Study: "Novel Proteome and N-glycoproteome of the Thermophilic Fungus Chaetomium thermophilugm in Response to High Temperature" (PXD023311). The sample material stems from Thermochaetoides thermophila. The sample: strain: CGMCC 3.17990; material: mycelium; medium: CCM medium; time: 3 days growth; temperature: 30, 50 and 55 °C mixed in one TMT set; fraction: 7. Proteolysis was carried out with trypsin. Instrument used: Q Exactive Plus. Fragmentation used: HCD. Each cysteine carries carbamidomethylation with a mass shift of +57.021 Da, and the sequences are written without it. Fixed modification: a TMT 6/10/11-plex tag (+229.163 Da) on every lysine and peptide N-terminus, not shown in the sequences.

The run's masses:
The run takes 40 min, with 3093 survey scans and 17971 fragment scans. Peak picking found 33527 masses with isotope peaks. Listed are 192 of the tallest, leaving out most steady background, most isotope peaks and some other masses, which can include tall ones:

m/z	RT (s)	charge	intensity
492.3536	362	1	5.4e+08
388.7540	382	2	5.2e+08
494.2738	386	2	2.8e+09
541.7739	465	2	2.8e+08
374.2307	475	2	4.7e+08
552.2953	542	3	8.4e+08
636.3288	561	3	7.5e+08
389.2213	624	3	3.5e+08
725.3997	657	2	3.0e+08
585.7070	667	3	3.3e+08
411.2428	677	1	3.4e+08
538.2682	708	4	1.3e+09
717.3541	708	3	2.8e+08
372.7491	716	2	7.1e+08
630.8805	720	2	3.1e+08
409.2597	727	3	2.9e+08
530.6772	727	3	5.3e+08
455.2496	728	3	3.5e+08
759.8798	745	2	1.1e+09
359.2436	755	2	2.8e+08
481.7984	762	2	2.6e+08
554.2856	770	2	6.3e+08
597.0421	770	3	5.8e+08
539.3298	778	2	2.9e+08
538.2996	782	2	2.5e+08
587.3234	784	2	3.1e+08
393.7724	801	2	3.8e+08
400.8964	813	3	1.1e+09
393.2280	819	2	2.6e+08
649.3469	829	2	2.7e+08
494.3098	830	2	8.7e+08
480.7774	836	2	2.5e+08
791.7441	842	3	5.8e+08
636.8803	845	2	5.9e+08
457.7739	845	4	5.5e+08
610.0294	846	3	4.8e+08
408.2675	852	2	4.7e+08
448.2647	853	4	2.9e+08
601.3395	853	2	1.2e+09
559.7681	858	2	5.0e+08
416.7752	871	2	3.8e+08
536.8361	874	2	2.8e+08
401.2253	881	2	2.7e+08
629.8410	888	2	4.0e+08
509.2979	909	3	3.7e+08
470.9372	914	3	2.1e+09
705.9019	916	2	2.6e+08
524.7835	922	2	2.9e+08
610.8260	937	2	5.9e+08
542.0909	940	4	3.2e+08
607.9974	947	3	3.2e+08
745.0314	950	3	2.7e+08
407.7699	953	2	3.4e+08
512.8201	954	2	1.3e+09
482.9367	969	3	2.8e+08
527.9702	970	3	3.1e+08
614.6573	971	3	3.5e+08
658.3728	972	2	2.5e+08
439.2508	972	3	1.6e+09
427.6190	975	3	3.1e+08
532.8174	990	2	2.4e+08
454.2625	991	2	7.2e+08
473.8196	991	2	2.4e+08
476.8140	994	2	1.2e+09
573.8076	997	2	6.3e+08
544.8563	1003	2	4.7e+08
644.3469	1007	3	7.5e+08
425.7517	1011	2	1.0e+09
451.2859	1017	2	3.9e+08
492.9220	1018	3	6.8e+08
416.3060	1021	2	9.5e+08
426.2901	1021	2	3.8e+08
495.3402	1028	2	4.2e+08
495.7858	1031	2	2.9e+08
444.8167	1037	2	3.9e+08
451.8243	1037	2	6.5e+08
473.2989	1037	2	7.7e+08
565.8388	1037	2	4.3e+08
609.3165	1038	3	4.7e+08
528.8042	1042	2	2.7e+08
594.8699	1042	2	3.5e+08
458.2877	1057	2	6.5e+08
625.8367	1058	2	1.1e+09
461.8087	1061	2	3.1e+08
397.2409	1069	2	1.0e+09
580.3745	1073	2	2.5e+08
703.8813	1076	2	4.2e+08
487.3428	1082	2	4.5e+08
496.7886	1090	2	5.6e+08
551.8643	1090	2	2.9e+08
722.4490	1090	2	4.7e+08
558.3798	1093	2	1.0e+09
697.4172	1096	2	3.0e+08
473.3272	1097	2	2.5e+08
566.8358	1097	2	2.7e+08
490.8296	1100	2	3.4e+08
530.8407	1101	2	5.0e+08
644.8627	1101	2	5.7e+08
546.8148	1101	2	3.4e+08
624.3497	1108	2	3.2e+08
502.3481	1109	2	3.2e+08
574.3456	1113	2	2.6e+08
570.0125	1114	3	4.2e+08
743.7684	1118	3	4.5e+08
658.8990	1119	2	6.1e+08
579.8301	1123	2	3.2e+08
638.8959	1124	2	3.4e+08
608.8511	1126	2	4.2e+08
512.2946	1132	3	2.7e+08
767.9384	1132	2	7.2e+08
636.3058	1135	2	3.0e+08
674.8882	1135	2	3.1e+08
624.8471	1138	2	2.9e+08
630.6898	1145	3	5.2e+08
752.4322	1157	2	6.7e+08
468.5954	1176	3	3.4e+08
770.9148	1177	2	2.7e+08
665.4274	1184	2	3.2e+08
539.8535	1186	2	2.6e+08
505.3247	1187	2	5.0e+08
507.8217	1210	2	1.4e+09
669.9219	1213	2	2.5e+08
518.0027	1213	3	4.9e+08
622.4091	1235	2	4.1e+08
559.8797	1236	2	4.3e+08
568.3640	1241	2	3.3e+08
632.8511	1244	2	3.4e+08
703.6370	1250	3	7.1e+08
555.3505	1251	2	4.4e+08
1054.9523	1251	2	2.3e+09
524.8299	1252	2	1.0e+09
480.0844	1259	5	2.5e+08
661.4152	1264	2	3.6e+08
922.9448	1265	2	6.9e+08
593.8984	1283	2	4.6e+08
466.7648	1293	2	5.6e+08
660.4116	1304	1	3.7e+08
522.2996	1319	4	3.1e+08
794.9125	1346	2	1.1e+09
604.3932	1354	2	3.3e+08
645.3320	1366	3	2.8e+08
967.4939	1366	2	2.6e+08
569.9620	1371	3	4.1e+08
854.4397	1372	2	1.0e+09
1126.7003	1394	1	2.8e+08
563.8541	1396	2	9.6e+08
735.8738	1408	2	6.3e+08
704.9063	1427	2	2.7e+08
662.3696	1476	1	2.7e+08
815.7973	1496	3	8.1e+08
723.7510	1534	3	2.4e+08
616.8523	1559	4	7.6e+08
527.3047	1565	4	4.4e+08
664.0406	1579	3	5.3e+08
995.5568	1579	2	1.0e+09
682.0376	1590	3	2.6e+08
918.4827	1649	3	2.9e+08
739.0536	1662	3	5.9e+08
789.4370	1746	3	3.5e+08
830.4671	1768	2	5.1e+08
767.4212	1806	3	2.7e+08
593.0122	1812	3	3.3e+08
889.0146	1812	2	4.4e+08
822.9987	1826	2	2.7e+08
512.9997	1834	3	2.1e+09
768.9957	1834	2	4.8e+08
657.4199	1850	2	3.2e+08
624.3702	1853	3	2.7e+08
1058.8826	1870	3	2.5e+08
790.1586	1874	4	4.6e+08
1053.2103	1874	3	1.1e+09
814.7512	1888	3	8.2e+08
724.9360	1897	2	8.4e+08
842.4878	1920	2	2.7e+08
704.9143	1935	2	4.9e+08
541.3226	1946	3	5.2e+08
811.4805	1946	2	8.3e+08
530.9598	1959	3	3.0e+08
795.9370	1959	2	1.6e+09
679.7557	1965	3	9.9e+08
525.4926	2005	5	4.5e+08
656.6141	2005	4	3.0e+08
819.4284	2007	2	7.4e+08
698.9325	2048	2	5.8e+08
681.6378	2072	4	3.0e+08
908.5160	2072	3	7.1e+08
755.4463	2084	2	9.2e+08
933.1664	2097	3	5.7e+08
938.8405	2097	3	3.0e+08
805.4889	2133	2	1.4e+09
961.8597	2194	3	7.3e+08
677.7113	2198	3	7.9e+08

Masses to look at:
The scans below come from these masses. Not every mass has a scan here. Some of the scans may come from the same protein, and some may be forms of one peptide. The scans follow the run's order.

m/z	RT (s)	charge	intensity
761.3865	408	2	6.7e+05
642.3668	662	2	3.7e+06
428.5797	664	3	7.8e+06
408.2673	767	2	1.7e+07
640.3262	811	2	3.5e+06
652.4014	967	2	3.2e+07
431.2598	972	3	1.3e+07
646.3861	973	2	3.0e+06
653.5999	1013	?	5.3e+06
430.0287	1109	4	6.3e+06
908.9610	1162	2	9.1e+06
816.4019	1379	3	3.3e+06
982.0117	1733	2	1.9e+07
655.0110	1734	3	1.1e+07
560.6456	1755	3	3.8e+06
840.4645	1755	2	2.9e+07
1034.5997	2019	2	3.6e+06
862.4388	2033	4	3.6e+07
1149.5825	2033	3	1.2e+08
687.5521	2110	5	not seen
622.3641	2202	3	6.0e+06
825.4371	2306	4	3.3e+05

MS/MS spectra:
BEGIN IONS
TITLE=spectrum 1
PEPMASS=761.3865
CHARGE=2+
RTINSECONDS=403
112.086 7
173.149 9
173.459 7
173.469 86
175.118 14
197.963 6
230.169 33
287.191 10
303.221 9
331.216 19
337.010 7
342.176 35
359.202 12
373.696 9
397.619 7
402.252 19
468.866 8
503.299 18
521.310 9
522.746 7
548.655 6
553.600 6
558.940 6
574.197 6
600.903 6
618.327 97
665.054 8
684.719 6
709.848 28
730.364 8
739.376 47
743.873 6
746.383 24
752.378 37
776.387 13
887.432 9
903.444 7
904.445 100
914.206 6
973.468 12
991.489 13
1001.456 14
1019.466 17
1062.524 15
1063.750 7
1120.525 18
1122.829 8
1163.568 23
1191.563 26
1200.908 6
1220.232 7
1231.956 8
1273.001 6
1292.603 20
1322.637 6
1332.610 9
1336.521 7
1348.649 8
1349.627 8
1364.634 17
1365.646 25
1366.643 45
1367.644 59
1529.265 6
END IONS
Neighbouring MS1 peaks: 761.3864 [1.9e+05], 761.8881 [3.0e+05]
What it could be:
* TATN[+0.9840]QSSAATPSR - 99%
Source protein: non-specific serine/threonine protein kinase (CTHT_0023350, G0S4S4, Chaetomium thermophilum)
Ions assigned: y9 (904.445); b4 (618.327); precursor-H2O^2+ (752.378); y3-NH3 (342.176); tag ion (230.169); y12 (1191.563); b5 (746.383); b10 (1163.568); b1 (331.216); b2 (402.252); y11 (1120.525); b3 (503.299); y10 (1019.466); b9 (1062.524); y1 (175.118); y10-H2O (1001.456); b8 (991.489); y8 (776.387); y3 (359.202); b8-H2O (973.468); a1 (303.221); imm R-NH3 (112.086)

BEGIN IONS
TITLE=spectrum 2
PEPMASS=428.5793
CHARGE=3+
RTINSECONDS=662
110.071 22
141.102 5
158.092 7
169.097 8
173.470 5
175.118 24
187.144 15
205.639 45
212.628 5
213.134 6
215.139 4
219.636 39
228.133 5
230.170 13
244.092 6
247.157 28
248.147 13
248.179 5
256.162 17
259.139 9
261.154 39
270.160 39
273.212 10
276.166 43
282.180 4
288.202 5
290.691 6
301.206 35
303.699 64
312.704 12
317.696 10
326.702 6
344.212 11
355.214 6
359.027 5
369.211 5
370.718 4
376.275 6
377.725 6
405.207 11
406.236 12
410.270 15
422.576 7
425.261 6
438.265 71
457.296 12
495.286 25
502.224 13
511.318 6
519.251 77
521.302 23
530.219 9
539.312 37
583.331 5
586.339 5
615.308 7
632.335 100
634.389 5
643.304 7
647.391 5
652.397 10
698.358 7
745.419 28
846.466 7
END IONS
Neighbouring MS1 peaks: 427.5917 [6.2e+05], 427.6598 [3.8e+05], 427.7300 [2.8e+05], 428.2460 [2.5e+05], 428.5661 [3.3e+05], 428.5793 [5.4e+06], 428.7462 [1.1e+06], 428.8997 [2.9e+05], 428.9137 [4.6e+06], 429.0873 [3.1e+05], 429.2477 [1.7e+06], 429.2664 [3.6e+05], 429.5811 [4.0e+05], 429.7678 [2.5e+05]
What it could be:
* AHTLLNETR - 99%
Source protein: von willebrand factor (VWF) type A domain-containing protein (CTHT_0026150, G0S6B4, Chaetomium thermophilum)
Ions assigned: y5 (632.335); y4 (519.251); b2 (438.265); y2 (276.166); b3^2+ (270.160); b2^2+ (219.636); b3-H2O^2+ (261.154); b3 (539.312); b1 (301.206); y6 (745.419); y1 (175.118); b3-H2O (521.302); imm H (110.071); a2 (410.270); internal TL-CO (187.144); y4-NH3 (502.224); tag ion (230.170); y3 (405.207); b4-H2O^2+ (317.696); b4 (652.397); a1 (273.212); y2-NH3 (259.139); precursor-H2O^3+ (422.576); y7 (846.466); y5-NH3 (615.308); y1-NH3 (158.092); internal NE (244.092); a3 (511.318); b4^2+ (326.702); internal LN (228.133); b4-H2O (634.389); internal TL (215.139)

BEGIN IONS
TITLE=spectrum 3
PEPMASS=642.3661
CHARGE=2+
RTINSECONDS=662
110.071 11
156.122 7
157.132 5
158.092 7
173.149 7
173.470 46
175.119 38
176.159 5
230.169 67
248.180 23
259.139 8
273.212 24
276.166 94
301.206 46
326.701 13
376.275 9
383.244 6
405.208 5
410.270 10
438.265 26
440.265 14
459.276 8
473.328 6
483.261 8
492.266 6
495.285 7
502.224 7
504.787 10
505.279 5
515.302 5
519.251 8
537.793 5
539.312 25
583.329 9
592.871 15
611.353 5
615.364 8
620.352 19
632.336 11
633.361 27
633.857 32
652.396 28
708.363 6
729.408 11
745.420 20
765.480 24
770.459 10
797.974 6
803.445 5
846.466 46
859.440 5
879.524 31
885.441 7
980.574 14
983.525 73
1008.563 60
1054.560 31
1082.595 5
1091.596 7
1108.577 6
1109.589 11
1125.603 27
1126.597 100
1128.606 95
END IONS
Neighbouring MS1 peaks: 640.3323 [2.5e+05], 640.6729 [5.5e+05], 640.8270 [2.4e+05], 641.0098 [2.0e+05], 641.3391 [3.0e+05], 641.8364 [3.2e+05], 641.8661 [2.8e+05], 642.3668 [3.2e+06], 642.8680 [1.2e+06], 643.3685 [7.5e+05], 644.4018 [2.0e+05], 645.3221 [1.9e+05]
The same neutral mass as scan 2, at another charge and at about the same time. The peaks in common include scan 2's b4^2+, y1, y2, y3, y4, y5, y6 and y7.
What it could be:
* AHTLLNETR - 99%
Source protein: von willebrand factor (VWF) type A domain-containing protein (CTHT_0026150, G0S6B4, Chaetomium thermophilum)
Ions assigned: y2 (276.166); y8 (983.525); tag ion (230.169); b7 (1008.563); b1 (301.206); y7 (846.466); y1 (175.119); precursor-NH3^2+ (633.857); b6 (879.524); b4 (652.396); precursor-H2O^2+ (633.361); b2 (438.265); b3 (539.312); a1 (273.212); b5 (765.480); y6 (745.420); b6^2+ (440.265); a7 (980.574); b4^2+ (326.701); imm H (110.071); y5 (632.336); b7^2+ (504.787); a2 (410.270); y2-NH3 (259.139); y8-H2O^2+ (483.261); y4 (519.251); y1-NH3 (158.092); y4-NH3 (502.224); b8-H2O (1091.596); y8^2+ (492.266); b5^2+ (383.244); y3 (405.208)

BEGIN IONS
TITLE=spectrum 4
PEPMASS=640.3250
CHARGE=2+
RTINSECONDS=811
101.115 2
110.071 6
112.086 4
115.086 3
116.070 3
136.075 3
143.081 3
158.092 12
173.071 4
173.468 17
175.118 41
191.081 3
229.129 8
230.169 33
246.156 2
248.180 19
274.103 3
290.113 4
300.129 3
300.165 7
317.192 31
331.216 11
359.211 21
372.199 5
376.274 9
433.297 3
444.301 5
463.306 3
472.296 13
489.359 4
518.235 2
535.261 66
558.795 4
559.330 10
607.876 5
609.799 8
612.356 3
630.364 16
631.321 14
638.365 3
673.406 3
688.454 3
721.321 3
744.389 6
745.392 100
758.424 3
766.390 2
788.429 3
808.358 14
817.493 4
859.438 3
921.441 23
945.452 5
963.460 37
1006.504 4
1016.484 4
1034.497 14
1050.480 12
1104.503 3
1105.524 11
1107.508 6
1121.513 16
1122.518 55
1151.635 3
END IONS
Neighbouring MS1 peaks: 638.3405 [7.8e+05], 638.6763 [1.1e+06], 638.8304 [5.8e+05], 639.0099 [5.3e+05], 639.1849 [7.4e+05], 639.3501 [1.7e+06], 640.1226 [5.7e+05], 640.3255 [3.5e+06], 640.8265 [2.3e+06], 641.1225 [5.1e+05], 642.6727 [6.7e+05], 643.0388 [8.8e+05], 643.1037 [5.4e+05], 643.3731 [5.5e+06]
What it could be:
* ELSADW[+31.9898]AAR - 90%
Source protein: Citrate synthase (CTHT_0008530, G0S029, Chaetomium thermophilum)
Ions assigned: b5 (745.392); y4 (535.261); y1 (175.118); b6 (963.460); tag ion (230.169); y3 (317.192); y8 (921.441); b1 (359.211); b4 (630.364); y7 (808.358); precursor-H2O^2+ (631.321); b7 (1034.497); b2 (472.296); y1-NH3 (158.092); a1 (331.216); b8 (1105.524); b3 (559.330); y2-NH3 (229.129); y3-NH3 (300.165); a2 (444.301); b6-H2O (945.452); internal W[+31.9898]A (290.113); a7 (1006.504); b7-H2O (1016.484); imm R-NH3 (112.086); internal AA (143.081); internal SAD (274.103); internal AA-CO (115.086); b4-H2O (612.356); y6 (721.321); y4-NH3 (518.235); y2 (246.156)

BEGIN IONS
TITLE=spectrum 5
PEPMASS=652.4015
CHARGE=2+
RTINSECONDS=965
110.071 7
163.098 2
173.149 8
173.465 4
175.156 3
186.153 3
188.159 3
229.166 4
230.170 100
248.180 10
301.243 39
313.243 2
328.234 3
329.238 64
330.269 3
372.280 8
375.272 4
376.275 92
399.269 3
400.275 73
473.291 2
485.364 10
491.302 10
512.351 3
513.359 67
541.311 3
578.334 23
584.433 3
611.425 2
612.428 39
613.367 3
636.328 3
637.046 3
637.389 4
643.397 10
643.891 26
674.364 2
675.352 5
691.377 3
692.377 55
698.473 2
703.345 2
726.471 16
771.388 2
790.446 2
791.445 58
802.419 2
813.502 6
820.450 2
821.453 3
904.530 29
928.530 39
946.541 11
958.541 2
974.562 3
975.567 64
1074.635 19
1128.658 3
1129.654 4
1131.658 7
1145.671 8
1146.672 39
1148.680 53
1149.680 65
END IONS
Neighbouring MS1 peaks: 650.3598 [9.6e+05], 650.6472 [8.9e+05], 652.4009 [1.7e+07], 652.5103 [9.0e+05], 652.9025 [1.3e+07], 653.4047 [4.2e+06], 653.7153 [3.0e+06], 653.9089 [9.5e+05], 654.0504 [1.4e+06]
What it could be:
* VAIVNSDK - 99%
Source protein: Translation initiation factor RLI1 (RLI1, G0SEV9, Chaetomium thermophilum)
Ions assigned: tag ion (230.170); y1 (376.275); b2 (400.275); b3 (513.359); y7 (975.567); b1 (329.238); y5 (791.445); y4 (692.377); a1 (301.243); b4 (612.428); b7 (928.530); y6 (904.530); precursor-NH3^2+ (643.891); y3 (578.334); b5 (726.471); a3 (485.364); y2 (491.302); precursor-H2O^2+ (643.397); a2 (372.280); b6 (813.502); y4-NH3 (675.352); a4 (584.433); y7-NH3 (958.541); a5 (698.473); y2-H2O (473.291); y4-H2O (674.364)

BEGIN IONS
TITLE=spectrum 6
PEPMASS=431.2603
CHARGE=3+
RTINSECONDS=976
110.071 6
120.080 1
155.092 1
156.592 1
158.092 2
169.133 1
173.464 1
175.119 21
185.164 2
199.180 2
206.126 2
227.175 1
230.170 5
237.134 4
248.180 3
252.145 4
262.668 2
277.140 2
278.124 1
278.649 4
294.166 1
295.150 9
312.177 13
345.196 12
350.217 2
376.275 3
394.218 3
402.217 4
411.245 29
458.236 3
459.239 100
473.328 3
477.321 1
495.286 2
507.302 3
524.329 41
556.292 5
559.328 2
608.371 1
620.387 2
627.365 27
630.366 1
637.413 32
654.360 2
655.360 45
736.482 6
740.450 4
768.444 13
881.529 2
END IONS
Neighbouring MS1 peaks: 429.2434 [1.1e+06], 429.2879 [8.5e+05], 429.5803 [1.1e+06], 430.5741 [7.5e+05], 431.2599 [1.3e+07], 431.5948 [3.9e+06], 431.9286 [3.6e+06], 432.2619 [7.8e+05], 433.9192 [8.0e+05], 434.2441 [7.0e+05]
What it could be:
* N[+0.9840]GGPVLLVHR - 99%
Source protein: Pentafunctional AROM polypeptide (CTHT_0008860, G0S061, Chaetomium thermophilum)
Ions assigned: b3 (459.239); b5 (655.360); y4 (524.329); y5 (637.413); y3 (411.245); a5 (627.365); y1 (175.119); y2 (312.177); b6 (768.444); b1 (345.196); y2-NH3 (295.150); imm H (110.071); y6 (736.482); b4 (556.292); tag ion (230.170); a6 (740.450); internal VH (237.134); b2 (402.217); y3-NH3 (394.218); y4-NH3 (507.302); b9^2+ (559.328); internal LL-CO (199.180); y1-NH3 (158.092); y5-NH3 (620.387); y4^2+ (262.668); internal LVH (350.217); y3^2+ (206.126); b7 (881.529); internal LL (227.175); y2-H2O (294.166); y2^2+ (156.592)

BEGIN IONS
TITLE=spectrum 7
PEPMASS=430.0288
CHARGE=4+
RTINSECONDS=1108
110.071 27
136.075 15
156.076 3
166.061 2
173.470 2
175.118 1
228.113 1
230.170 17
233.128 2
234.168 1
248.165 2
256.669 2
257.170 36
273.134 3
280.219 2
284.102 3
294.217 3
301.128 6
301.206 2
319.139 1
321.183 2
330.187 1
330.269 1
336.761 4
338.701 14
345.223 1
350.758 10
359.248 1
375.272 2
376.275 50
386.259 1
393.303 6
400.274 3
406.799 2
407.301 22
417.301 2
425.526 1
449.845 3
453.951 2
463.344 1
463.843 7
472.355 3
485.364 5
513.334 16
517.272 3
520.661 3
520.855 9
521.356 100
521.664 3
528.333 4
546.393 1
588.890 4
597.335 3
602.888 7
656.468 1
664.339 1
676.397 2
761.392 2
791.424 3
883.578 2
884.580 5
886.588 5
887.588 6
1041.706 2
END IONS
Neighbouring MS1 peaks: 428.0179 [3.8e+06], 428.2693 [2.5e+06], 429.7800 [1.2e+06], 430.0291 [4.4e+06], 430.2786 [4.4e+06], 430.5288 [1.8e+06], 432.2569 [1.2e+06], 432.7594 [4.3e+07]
What it could be:
* KLLIDYHK - 99%
Source protein: Pentafunctional AROM polypeptide (CTHT_0008860, G0S061, Chaetomium thermophilum)
Ions assigned: b5^2+ (521.356); y1 (376.275); y2^2+ (257.170); imm H (110.071); b3^2+ (407.301); tag ion (230.170); y2 (513.334); imm Y (136.075); y3^2+ (338.701); b2^2+ (350.758); b4^2+ (463.843); b6^2+ (602.888); internal YH (301.128); b1^2+ (294.217); internal YH-CO (273.134); y4 (791.424); y3 (676.397); b5 (1041.706); precursor-H2O^4+ (425.526); y3-NH3^2+ (330.187); y1-NH3 (359.248)
Another precursor seems to contribute: AVQPFGDAVR, 3+, precursor 430.24. Ions: y1 (175.118); y3 (345.223); b2 (400.274); y5 (517.272); b3 (528.333); y6 (664.339); y7 (761.392)

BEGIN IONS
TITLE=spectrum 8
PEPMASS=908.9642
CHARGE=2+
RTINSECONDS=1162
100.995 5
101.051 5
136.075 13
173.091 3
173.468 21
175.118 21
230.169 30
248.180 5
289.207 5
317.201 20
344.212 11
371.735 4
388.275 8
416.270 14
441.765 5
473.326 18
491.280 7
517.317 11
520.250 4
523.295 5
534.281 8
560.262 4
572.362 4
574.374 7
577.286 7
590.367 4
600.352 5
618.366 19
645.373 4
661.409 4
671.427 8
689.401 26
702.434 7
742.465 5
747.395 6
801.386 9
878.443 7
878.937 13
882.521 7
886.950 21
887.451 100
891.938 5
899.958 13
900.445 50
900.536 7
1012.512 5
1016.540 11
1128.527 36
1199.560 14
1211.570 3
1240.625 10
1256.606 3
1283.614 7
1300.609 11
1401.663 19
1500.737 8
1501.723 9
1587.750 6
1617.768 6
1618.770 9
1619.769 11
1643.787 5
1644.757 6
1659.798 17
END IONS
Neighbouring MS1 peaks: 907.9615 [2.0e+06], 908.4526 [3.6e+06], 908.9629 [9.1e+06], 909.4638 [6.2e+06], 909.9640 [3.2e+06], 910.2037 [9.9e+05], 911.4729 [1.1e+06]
What it could be:
* SVTTAPTEYTNFTR - 99%
Source protein: von willebrand factor (VWF) type A domain-containing protein (CTHT_0026150, G0S6B4, Chaetomium thermophilum)
Ions assigned: precursor-NH3^2+ (900.445); y9 (1128.527); tag ion (230.169); b5 (689.401); y1 (175.118); b1 (317.201); b4 (618.366); y12 (1401.663); y10 (1199.560); b2 (416.270); imm Y (136.075); precursor-H2O^2+ (899.958); y11 (1300.609); b8 (1016.540); b3 (517.317); y6 (801.386); y13 (1500.737); a2 (388.275); a1 (289.207); b4-H2O (600.352); a5 (661.409); a4 (590.367); y4-NH3 (520.250); internal TA (173.091)

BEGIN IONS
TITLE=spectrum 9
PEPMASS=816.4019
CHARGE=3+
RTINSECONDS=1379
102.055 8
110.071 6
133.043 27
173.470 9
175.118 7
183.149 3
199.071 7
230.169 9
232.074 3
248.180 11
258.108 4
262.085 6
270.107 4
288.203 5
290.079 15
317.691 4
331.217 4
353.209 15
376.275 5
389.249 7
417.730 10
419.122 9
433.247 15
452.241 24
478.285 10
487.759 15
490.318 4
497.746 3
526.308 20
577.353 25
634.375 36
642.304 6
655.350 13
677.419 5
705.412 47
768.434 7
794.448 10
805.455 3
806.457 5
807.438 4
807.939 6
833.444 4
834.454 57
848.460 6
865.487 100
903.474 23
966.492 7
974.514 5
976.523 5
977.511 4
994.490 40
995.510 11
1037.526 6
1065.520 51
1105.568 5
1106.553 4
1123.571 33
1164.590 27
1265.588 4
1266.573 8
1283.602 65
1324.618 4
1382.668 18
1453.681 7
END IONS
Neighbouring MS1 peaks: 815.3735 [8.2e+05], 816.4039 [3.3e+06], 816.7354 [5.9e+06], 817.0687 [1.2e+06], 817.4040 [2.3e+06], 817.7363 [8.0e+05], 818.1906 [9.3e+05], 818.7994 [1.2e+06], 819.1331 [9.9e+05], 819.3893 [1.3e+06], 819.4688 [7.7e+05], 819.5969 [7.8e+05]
What it could be:
* TFVGAECAVCEEPLEHTLR - 99%
Source protein: von willebrand factor (VWF) type A domain-containing protein (CTHT_0026150, G0S6B4, Chaetomium thermophilum)
Ions assigned: y7 (865.487); y10 (1283.602); b6 (834.454); b8 (1065.520); b5 (705.412); b7 (994.490); b4 (634.375); y9 (1123.571); imm C(cam) (133.043); b9 (1164.590); b3 (577.353); y4 (526.308); y11 (1382.668); y7^2+ (433.247); internal EC (290.079); y5 (655.350); b2 (478.285); internal CEE (419.122); tag ion (230.169); imm E (102.055); y10-NH3 (1266.573); y3 (389.249); a7 (966.492); y6 (768.434); y1 (175.118); y7-NH3 (848.460); internal EC-CO (262.085); a8 (1037.526); y10^2+ (642.304); imm H (110.071); y8-H2O (976.523); a6 (806.457); y9-H2O (1105.568); y2 (288.203); a5 (677.419); y10-H2O (1265.588); b1 (331.217); y8-NH3 (977.511); y9-NH3 (1106.553); internal GAE (258.108); b10 (1324.618); internal CA (232.074)

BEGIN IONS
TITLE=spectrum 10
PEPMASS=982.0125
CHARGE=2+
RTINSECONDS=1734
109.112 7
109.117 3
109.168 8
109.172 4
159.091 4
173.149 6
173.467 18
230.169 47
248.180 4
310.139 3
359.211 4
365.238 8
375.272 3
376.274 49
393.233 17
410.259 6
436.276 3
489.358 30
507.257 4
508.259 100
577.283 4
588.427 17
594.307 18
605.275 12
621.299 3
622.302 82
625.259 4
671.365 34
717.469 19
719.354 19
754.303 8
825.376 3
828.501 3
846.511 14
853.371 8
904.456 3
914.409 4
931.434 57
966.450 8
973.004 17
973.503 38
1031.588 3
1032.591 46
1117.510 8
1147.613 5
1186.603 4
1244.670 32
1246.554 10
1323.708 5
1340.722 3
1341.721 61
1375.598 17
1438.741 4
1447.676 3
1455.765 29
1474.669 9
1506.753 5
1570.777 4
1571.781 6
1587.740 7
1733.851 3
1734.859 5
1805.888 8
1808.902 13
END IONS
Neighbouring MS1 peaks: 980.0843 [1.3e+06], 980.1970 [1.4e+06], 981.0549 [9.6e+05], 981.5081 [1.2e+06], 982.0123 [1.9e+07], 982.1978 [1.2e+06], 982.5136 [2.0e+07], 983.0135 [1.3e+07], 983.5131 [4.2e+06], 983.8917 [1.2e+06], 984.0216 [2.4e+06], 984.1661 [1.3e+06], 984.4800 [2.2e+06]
What it could be:
* YDNPPDWEEVIK - 99%
Source protein: Translation initiation factor RLI1 (RLI1, G0SEV9, Chaetomium thermophilum)
Ions assigned: b2 (508.259); b3 (622.302); y9 (1341.721); b6 (931.434); y1 (376.274); tag ion (230.169); y6 (1032.591); precursor-NH3^2+ (973.503); y9^2+ (671.365); y8 (1244.670); y2 (489.358); y10 (1455.765); b4 (719.354); y4 (717.469); a3 (594.307); b1 (393.233); y3 (588.427); precursor-H2O^2+ (973.004); b9 (1375.598); y5 (846.511); b3-NH3 (605.275); b8 (1246.554); b10 (1474.669); internal PPDWEE (754.303); a1 (365.238); b7 (1117.510); b11 (1587.740); y11 isotope (1571.781); y7 (1147.613); y9-H2O (1323.708); internal PPDWE (625.259); y11 (1570.777); b6-NH3 (914.409); y10-NH3 (1438.741); imm W (159.091); internal PPD (310.139); y5-H2O (828.501)

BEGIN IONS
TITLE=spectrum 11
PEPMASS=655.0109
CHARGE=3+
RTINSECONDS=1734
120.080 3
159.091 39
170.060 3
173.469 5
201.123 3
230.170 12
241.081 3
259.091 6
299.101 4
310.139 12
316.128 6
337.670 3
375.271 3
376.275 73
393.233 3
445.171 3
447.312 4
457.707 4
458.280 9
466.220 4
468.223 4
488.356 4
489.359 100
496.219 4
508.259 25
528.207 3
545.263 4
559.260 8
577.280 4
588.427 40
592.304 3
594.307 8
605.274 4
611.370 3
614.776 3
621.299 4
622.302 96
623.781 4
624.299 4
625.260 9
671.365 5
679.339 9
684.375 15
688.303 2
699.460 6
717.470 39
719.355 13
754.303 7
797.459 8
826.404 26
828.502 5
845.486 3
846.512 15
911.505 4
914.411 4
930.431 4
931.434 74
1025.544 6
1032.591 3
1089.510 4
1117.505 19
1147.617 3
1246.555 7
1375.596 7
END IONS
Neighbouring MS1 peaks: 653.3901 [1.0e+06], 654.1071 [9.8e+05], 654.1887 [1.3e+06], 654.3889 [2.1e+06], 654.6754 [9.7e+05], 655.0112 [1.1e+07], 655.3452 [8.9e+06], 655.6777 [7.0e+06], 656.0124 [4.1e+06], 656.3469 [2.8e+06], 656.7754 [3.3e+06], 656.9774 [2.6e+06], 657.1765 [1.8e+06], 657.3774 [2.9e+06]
The same neutral mass as scan 10, at another charge and at about the same time. Shared peaks include that scan's y1, y2, y3, y4, y5, y6, y7 and y9^2+.
What it could be:
* YDNPPDWEEVIK - 99%
Source protein: Translation initiation factor RLI1 (RLI1, G0SEV9, Chaetomium thermophilum)
Ions assigned: y2 (489.359); b3 (622.302); b6 (931.434); y1 (376.275); y3 (588.427); y4 (717.470); imm W (159.091); b2 (508.259); b7 (1117.505); y5 (846.512); b4 (719.355); tag ion (230.170); internal PPD (310.139); internal PPDWE (625.260); a3 (594.307); internal PPDWEE (754.303); b9 (1375.596); b8 (1246.555); internal EE (259.091); internal WE (316.128); y4-H2O (699.460); y5-H2O (828.502); y9^2+ (671.365); b3-NH3 (605.274); internal PPDW (496.219); b6-NH3 (914.411); b1 (393.233); internal EE-H2O (241.081); y6 (1032.591); internal WEE (445.171); internal PDWE (528.207); y7 (1147.617)
Another precursor seems to contribute: EVPELNNIFSTTSQR, 3+, precursor 655.35. Ions: b2 (458.280); y5 (592.304); y6 (679.339); b4 (684.375); b5 (797.459); y7 (826.404); b6 (911.505); b7 (1025.544)

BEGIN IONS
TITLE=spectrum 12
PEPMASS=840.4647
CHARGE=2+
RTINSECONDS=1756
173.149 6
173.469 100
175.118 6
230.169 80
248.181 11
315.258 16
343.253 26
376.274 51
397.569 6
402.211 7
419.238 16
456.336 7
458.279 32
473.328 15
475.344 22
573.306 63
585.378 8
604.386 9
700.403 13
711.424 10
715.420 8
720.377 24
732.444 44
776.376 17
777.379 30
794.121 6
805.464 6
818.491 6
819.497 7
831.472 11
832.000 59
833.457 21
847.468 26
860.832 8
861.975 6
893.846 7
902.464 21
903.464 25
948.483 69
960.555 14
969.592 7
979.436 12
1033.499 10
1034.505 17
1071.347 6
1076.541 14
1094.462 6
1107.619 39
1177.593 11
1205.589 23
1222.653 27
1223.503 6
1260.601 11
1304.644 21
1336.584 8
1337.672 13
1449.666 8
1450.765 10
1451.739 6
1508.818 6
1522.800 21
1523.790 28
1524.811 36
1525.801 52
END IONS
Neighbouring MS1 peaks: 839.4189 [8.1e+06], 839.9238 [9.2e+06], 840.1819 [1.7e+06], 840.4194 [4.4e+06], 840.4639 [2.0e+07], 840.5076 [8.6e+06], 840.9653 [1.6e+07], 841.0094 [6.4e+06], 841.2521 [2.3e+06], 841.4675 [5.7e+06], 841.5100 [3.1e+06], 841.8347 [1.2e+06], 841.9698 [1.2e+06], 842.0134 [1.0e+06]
What it could be:
* LDDFIDQEVK - 99%
Source protein: Translation initiation factor RLI1 (RLI1, G0SEV9, Chaetomium thermophilum)
Ions assigned: tag ion (230.169); b6 (948.483); b3 (573.306); y1 (376.274); y4 (732.444); y7 (1107.619); b2 (458.279); y8 (1222.653); y5 (847.468); b1 (343.253); b4 (720.377); b8 (1205.589); y2 (475.344); b5 (833.457); b9 (1304.644); a1 (315.258); b7 (1076.541); y6 (960.555); y9 (1337.672); a8 (1177.593); y3 (604.386); y4-NH3 (715.420); a5 (805.464)
Another precursor seems to contribute: LLEDSDMPEPFR, 2+, precursor 839.42. Ions: y1 (175.118); y3 (419.238); b2 (456.336); b3 (585.378); b4 (700.403); y6 (776.376); b6 (902.464); b7 (1033.499)

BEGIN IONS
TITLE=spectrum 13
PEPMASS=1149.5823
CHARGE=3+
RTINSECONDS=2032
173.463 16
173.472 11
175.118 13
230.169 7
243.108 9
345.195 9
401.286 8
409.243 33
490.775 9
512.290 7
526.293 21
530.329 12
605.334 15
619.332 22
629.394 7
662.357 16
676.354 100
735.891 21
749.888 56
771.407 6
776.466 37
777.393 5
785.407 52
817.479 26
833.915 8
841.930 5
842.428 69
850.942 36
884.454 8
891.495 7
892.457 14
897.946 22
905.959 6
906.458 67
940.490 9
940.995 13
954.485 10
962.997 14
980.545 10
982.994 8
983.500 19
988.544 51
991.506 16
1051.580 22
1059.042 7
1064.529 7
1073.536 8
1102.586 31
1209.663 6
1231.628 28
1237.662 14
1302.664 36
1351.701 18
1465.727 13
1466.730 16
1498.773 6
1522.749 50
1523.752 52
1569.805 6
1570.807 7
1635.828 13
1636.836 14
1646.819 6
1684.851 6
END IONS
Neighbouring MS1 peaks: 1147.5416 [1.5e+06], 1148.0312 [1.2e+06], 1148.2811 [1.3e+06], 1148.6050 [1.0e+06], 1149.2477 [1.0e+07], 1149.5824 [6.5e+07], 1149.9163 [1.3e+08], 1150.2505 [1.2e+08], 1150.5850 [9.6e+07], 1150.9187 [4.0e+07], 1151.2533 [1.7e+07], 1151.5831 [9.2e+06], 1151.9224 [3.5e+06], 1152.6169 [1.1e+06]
What it could be:
* DKDYAWNFANQLGYAENPDFVELLR - 99%
Source protein: Citrate synthase (CTHT_0008530, G0S029, Chaetomium thermophilum)
Ions assigned: b7^2+ (676.354); b10^2+ (842.428); b11^2+ (906.458); b8^2+ (749.888); y13 isotope (1523.752); b9^2+ (785.407); y8 (988.544); y13 (1522.749); y6 (776.466); y11 (1302.664); b3^2+ (409.243); y9 (1102.586); y10 (1231.628); b3 (817.479); b6^2+ (619.332); b5 (1051.580); b11-NH3^2+ (897.946); b5^2+ (526.293); b13-NH3^2+ isotope (983.500); b7 (1351.701); b13^2+ (991.506); y12 isotope (1466.730); y14 isotope (1636.836); b6 (1237.662); b12^2+ (962.997); y12 (1465.727); y1 (175.118); y14 (1635.828); y4 (530.329); b4 (980.545); b12-NH3^2+ (954.485); b4^2+ (490.775); b1 (345.195); internal NQ (243.108); b13-NH3^2+ (982.994); y3 (401.286); b10-NH3^2+ (833.915); tag ion (230.169); y7 (891.495); y5 (629.394); b9 isotope (1570.807); b14-NH3^2+ (1064.529); b8 (1498.773); b9 (1569.805); a6 (1209.663)

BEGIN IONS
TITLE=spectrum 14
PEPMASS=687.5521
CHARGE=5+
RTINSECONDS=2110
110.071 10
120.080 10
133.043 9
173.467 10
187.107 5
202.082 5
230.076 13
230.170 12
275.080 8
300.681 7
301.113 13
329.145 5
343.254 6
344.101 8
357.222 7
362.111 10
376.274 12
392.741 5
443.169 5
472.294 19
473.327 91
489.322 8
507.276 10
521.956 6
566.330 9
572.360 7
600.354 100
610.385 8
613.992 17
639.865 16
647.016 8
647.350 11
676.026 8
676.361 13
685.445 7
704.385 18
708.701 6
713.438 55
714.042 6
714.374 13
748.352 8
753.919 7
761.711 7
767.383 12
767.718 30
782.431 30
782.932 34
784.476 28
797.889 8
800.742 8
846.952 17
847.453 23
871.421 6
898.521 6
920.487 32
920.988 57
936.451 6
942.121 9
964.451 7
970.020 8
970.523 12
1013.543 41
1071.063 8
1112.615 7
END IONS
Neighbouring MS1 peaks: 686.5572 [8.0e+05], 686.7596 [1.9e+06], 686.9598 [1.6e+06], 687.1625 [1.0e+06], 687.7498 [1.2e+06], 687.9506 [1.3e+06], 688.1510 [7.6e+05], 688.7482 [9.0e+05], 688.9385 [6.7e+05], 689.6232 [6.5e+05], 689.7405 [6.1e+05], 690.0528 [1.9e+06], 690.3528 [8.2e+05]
What it could be: not identified

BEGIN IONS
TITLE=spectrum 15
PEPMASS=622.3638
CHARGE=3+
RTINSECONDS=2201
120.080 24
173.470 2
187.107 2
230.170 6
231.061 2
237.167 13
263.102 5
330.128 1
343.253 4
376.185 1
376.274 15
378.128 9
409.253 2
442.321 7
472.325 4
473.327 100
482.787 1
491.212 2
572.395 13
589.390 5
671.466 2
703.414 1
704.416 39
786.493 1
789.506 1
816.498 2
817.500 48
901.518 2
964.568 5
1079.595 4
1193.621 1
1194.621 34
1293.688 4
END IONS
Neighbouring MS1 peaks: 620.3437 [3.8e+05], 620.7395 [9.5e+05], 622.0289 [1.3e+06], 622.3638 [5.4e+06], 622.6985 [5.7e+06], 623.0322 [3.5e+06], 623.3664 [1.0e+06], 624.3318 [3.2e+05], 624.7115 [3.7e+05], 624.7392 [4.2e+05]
What it could be:
* QPAPVELEAEVPK - 60%
Source protein: Uncharacterized protein (CTHT_0002880, G0RZG5, Chaetomium thermophilum), if the peptide is right
Ions assigned: y2 (473.327); y1 (376.274); y2^2+ (237.167); y3 (572.395); tag ion (230.170); b7 (964.568); b10 (1293.688); y6 (901.518); internal EAE (330.128)

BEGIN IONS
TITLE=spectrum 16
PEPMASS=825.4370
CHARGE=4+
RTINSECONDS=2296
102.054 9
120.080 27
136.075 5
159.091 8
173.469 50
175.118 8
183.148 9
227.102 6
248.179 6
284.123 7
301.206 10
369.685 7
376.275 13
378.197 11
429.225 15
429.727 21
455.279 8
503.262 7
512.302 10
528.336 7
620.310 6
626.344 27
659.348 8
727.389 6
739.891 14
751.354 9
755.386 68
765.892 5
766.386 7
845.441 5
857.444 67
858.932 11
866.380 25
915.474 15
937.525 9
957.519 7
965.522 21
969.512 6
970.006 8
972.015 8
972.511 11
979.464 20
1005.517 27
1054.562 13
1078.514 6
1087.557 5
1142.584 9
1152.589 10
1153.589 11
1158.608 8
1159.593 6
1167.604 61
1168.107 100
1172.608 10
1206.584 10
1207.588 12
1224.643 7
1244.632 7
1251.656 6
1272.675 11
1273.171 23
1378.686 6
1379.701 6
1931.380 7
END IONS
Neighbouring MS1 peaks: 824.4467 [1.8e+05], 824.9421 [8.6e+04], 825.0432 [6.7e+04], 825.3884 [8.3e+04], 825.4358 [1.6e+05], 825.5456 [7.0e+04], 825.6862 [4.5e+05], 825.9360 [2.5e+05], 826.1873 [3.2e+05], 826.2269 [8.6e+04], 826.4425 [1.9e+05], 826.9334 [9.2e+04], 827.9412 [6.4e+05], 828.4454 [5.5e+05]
What it could be: no confident match

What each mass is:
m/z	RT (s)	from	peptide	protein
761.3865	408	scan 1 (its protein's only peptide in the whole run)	TATN[+0.9840]QSSAATPSR	non-specific serine/threonine protein kinase (G0S4S4) (rests on one peptide)
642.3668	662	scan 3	AHTLLNETR	von willebrand factor (VWF) type A domain-containing protein (G0S6B4)
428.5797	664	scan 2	AHTLLNETR	von willebrand factor (VWF) type A domain-containing protein (G0S6B4)
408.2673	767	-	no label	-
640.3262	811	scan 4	ELSADW[+31.9898]AAR	Citrate synthase (G0S029)
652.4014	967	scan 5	VAIVNSDK	RLI1
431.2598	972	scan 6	N[+0.9840]GGPVLLVHR	Pentafunctional AROM polypeptide (G0S061)
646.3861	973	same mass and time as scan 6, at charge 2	N[+0.9840]GGPVLLVHR	Pentafunctional AROM polypeptide (G0S061)
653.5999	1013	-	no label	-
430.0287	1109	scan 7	KLLIDYHK	Pentafunctional AROM polypeptide (G0S061)
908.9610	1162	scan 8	SVTTAPTEYTNFTR	von willebrand factor (VWF) type A domain-containing protein (G0S6B4)
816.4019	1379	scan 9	TFVGAECAVCEEPLEHTLR	von willebrand factor (VWF) type A domain-containing protein (G0S6B4)
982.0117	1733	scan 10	YDNPPDWEEVIK	RLI1
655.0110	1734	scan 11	YDNPPDWEEVIK	RLI1
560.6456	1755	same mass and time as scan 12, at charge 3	LDDFIDQEVK	RLI1
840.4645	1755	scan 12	LDDFIDQEVK	RLI1
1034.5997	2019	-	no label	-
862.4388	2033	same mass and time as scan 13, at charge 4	DKDYAWNFANQLGYAENPDFVELLR	Citrate synthase (G0S029)
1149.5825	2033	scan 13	DKDYAWNFANQLGYAENPDFVELLR	Citrate synthase (G0S029)
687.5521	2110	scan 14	no label	-
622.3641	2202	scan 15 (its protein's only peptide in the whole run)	QPAPVELEAEVPK (uncertain)	Uncharacterized protein (G0RZG5), if the peptide is right (rests on one peptide)
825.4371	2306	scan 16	no label	-

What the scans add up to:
- Scans 2, 3, 8 and 9: 3 peptides of von willebrand factor (VWF) type A domain-containing protein (CTHT_0026150, G0S6B4, Chaetomium thermophilum). These scans cover residues 128-146, 595-608 and 984-992 of its 1161 residues.
- Scans 4 and 13: 2 peptides of Citrate synthase (CTHT_0008530, G0S029, Chaetomium thermophilum). These scans cover residues 145-153 and 241-265 of its 473 residues.
- Scans 5, 10, 11 and 12: 3 peptides of Translation initiation factor RLI1 (RLI1, G0SEV9, Chaetomium thermophilum). These scans cover residues 8-15, 134-145 and 454-463 of its 611 residues.
- Scans 6 and 7: 2 peptides of Pentafunctional AROM polypeptide (CTHT_0008860, G0S061, Chaetomium thermophilum). These scans cover residues 959-976 of its 1581 residues.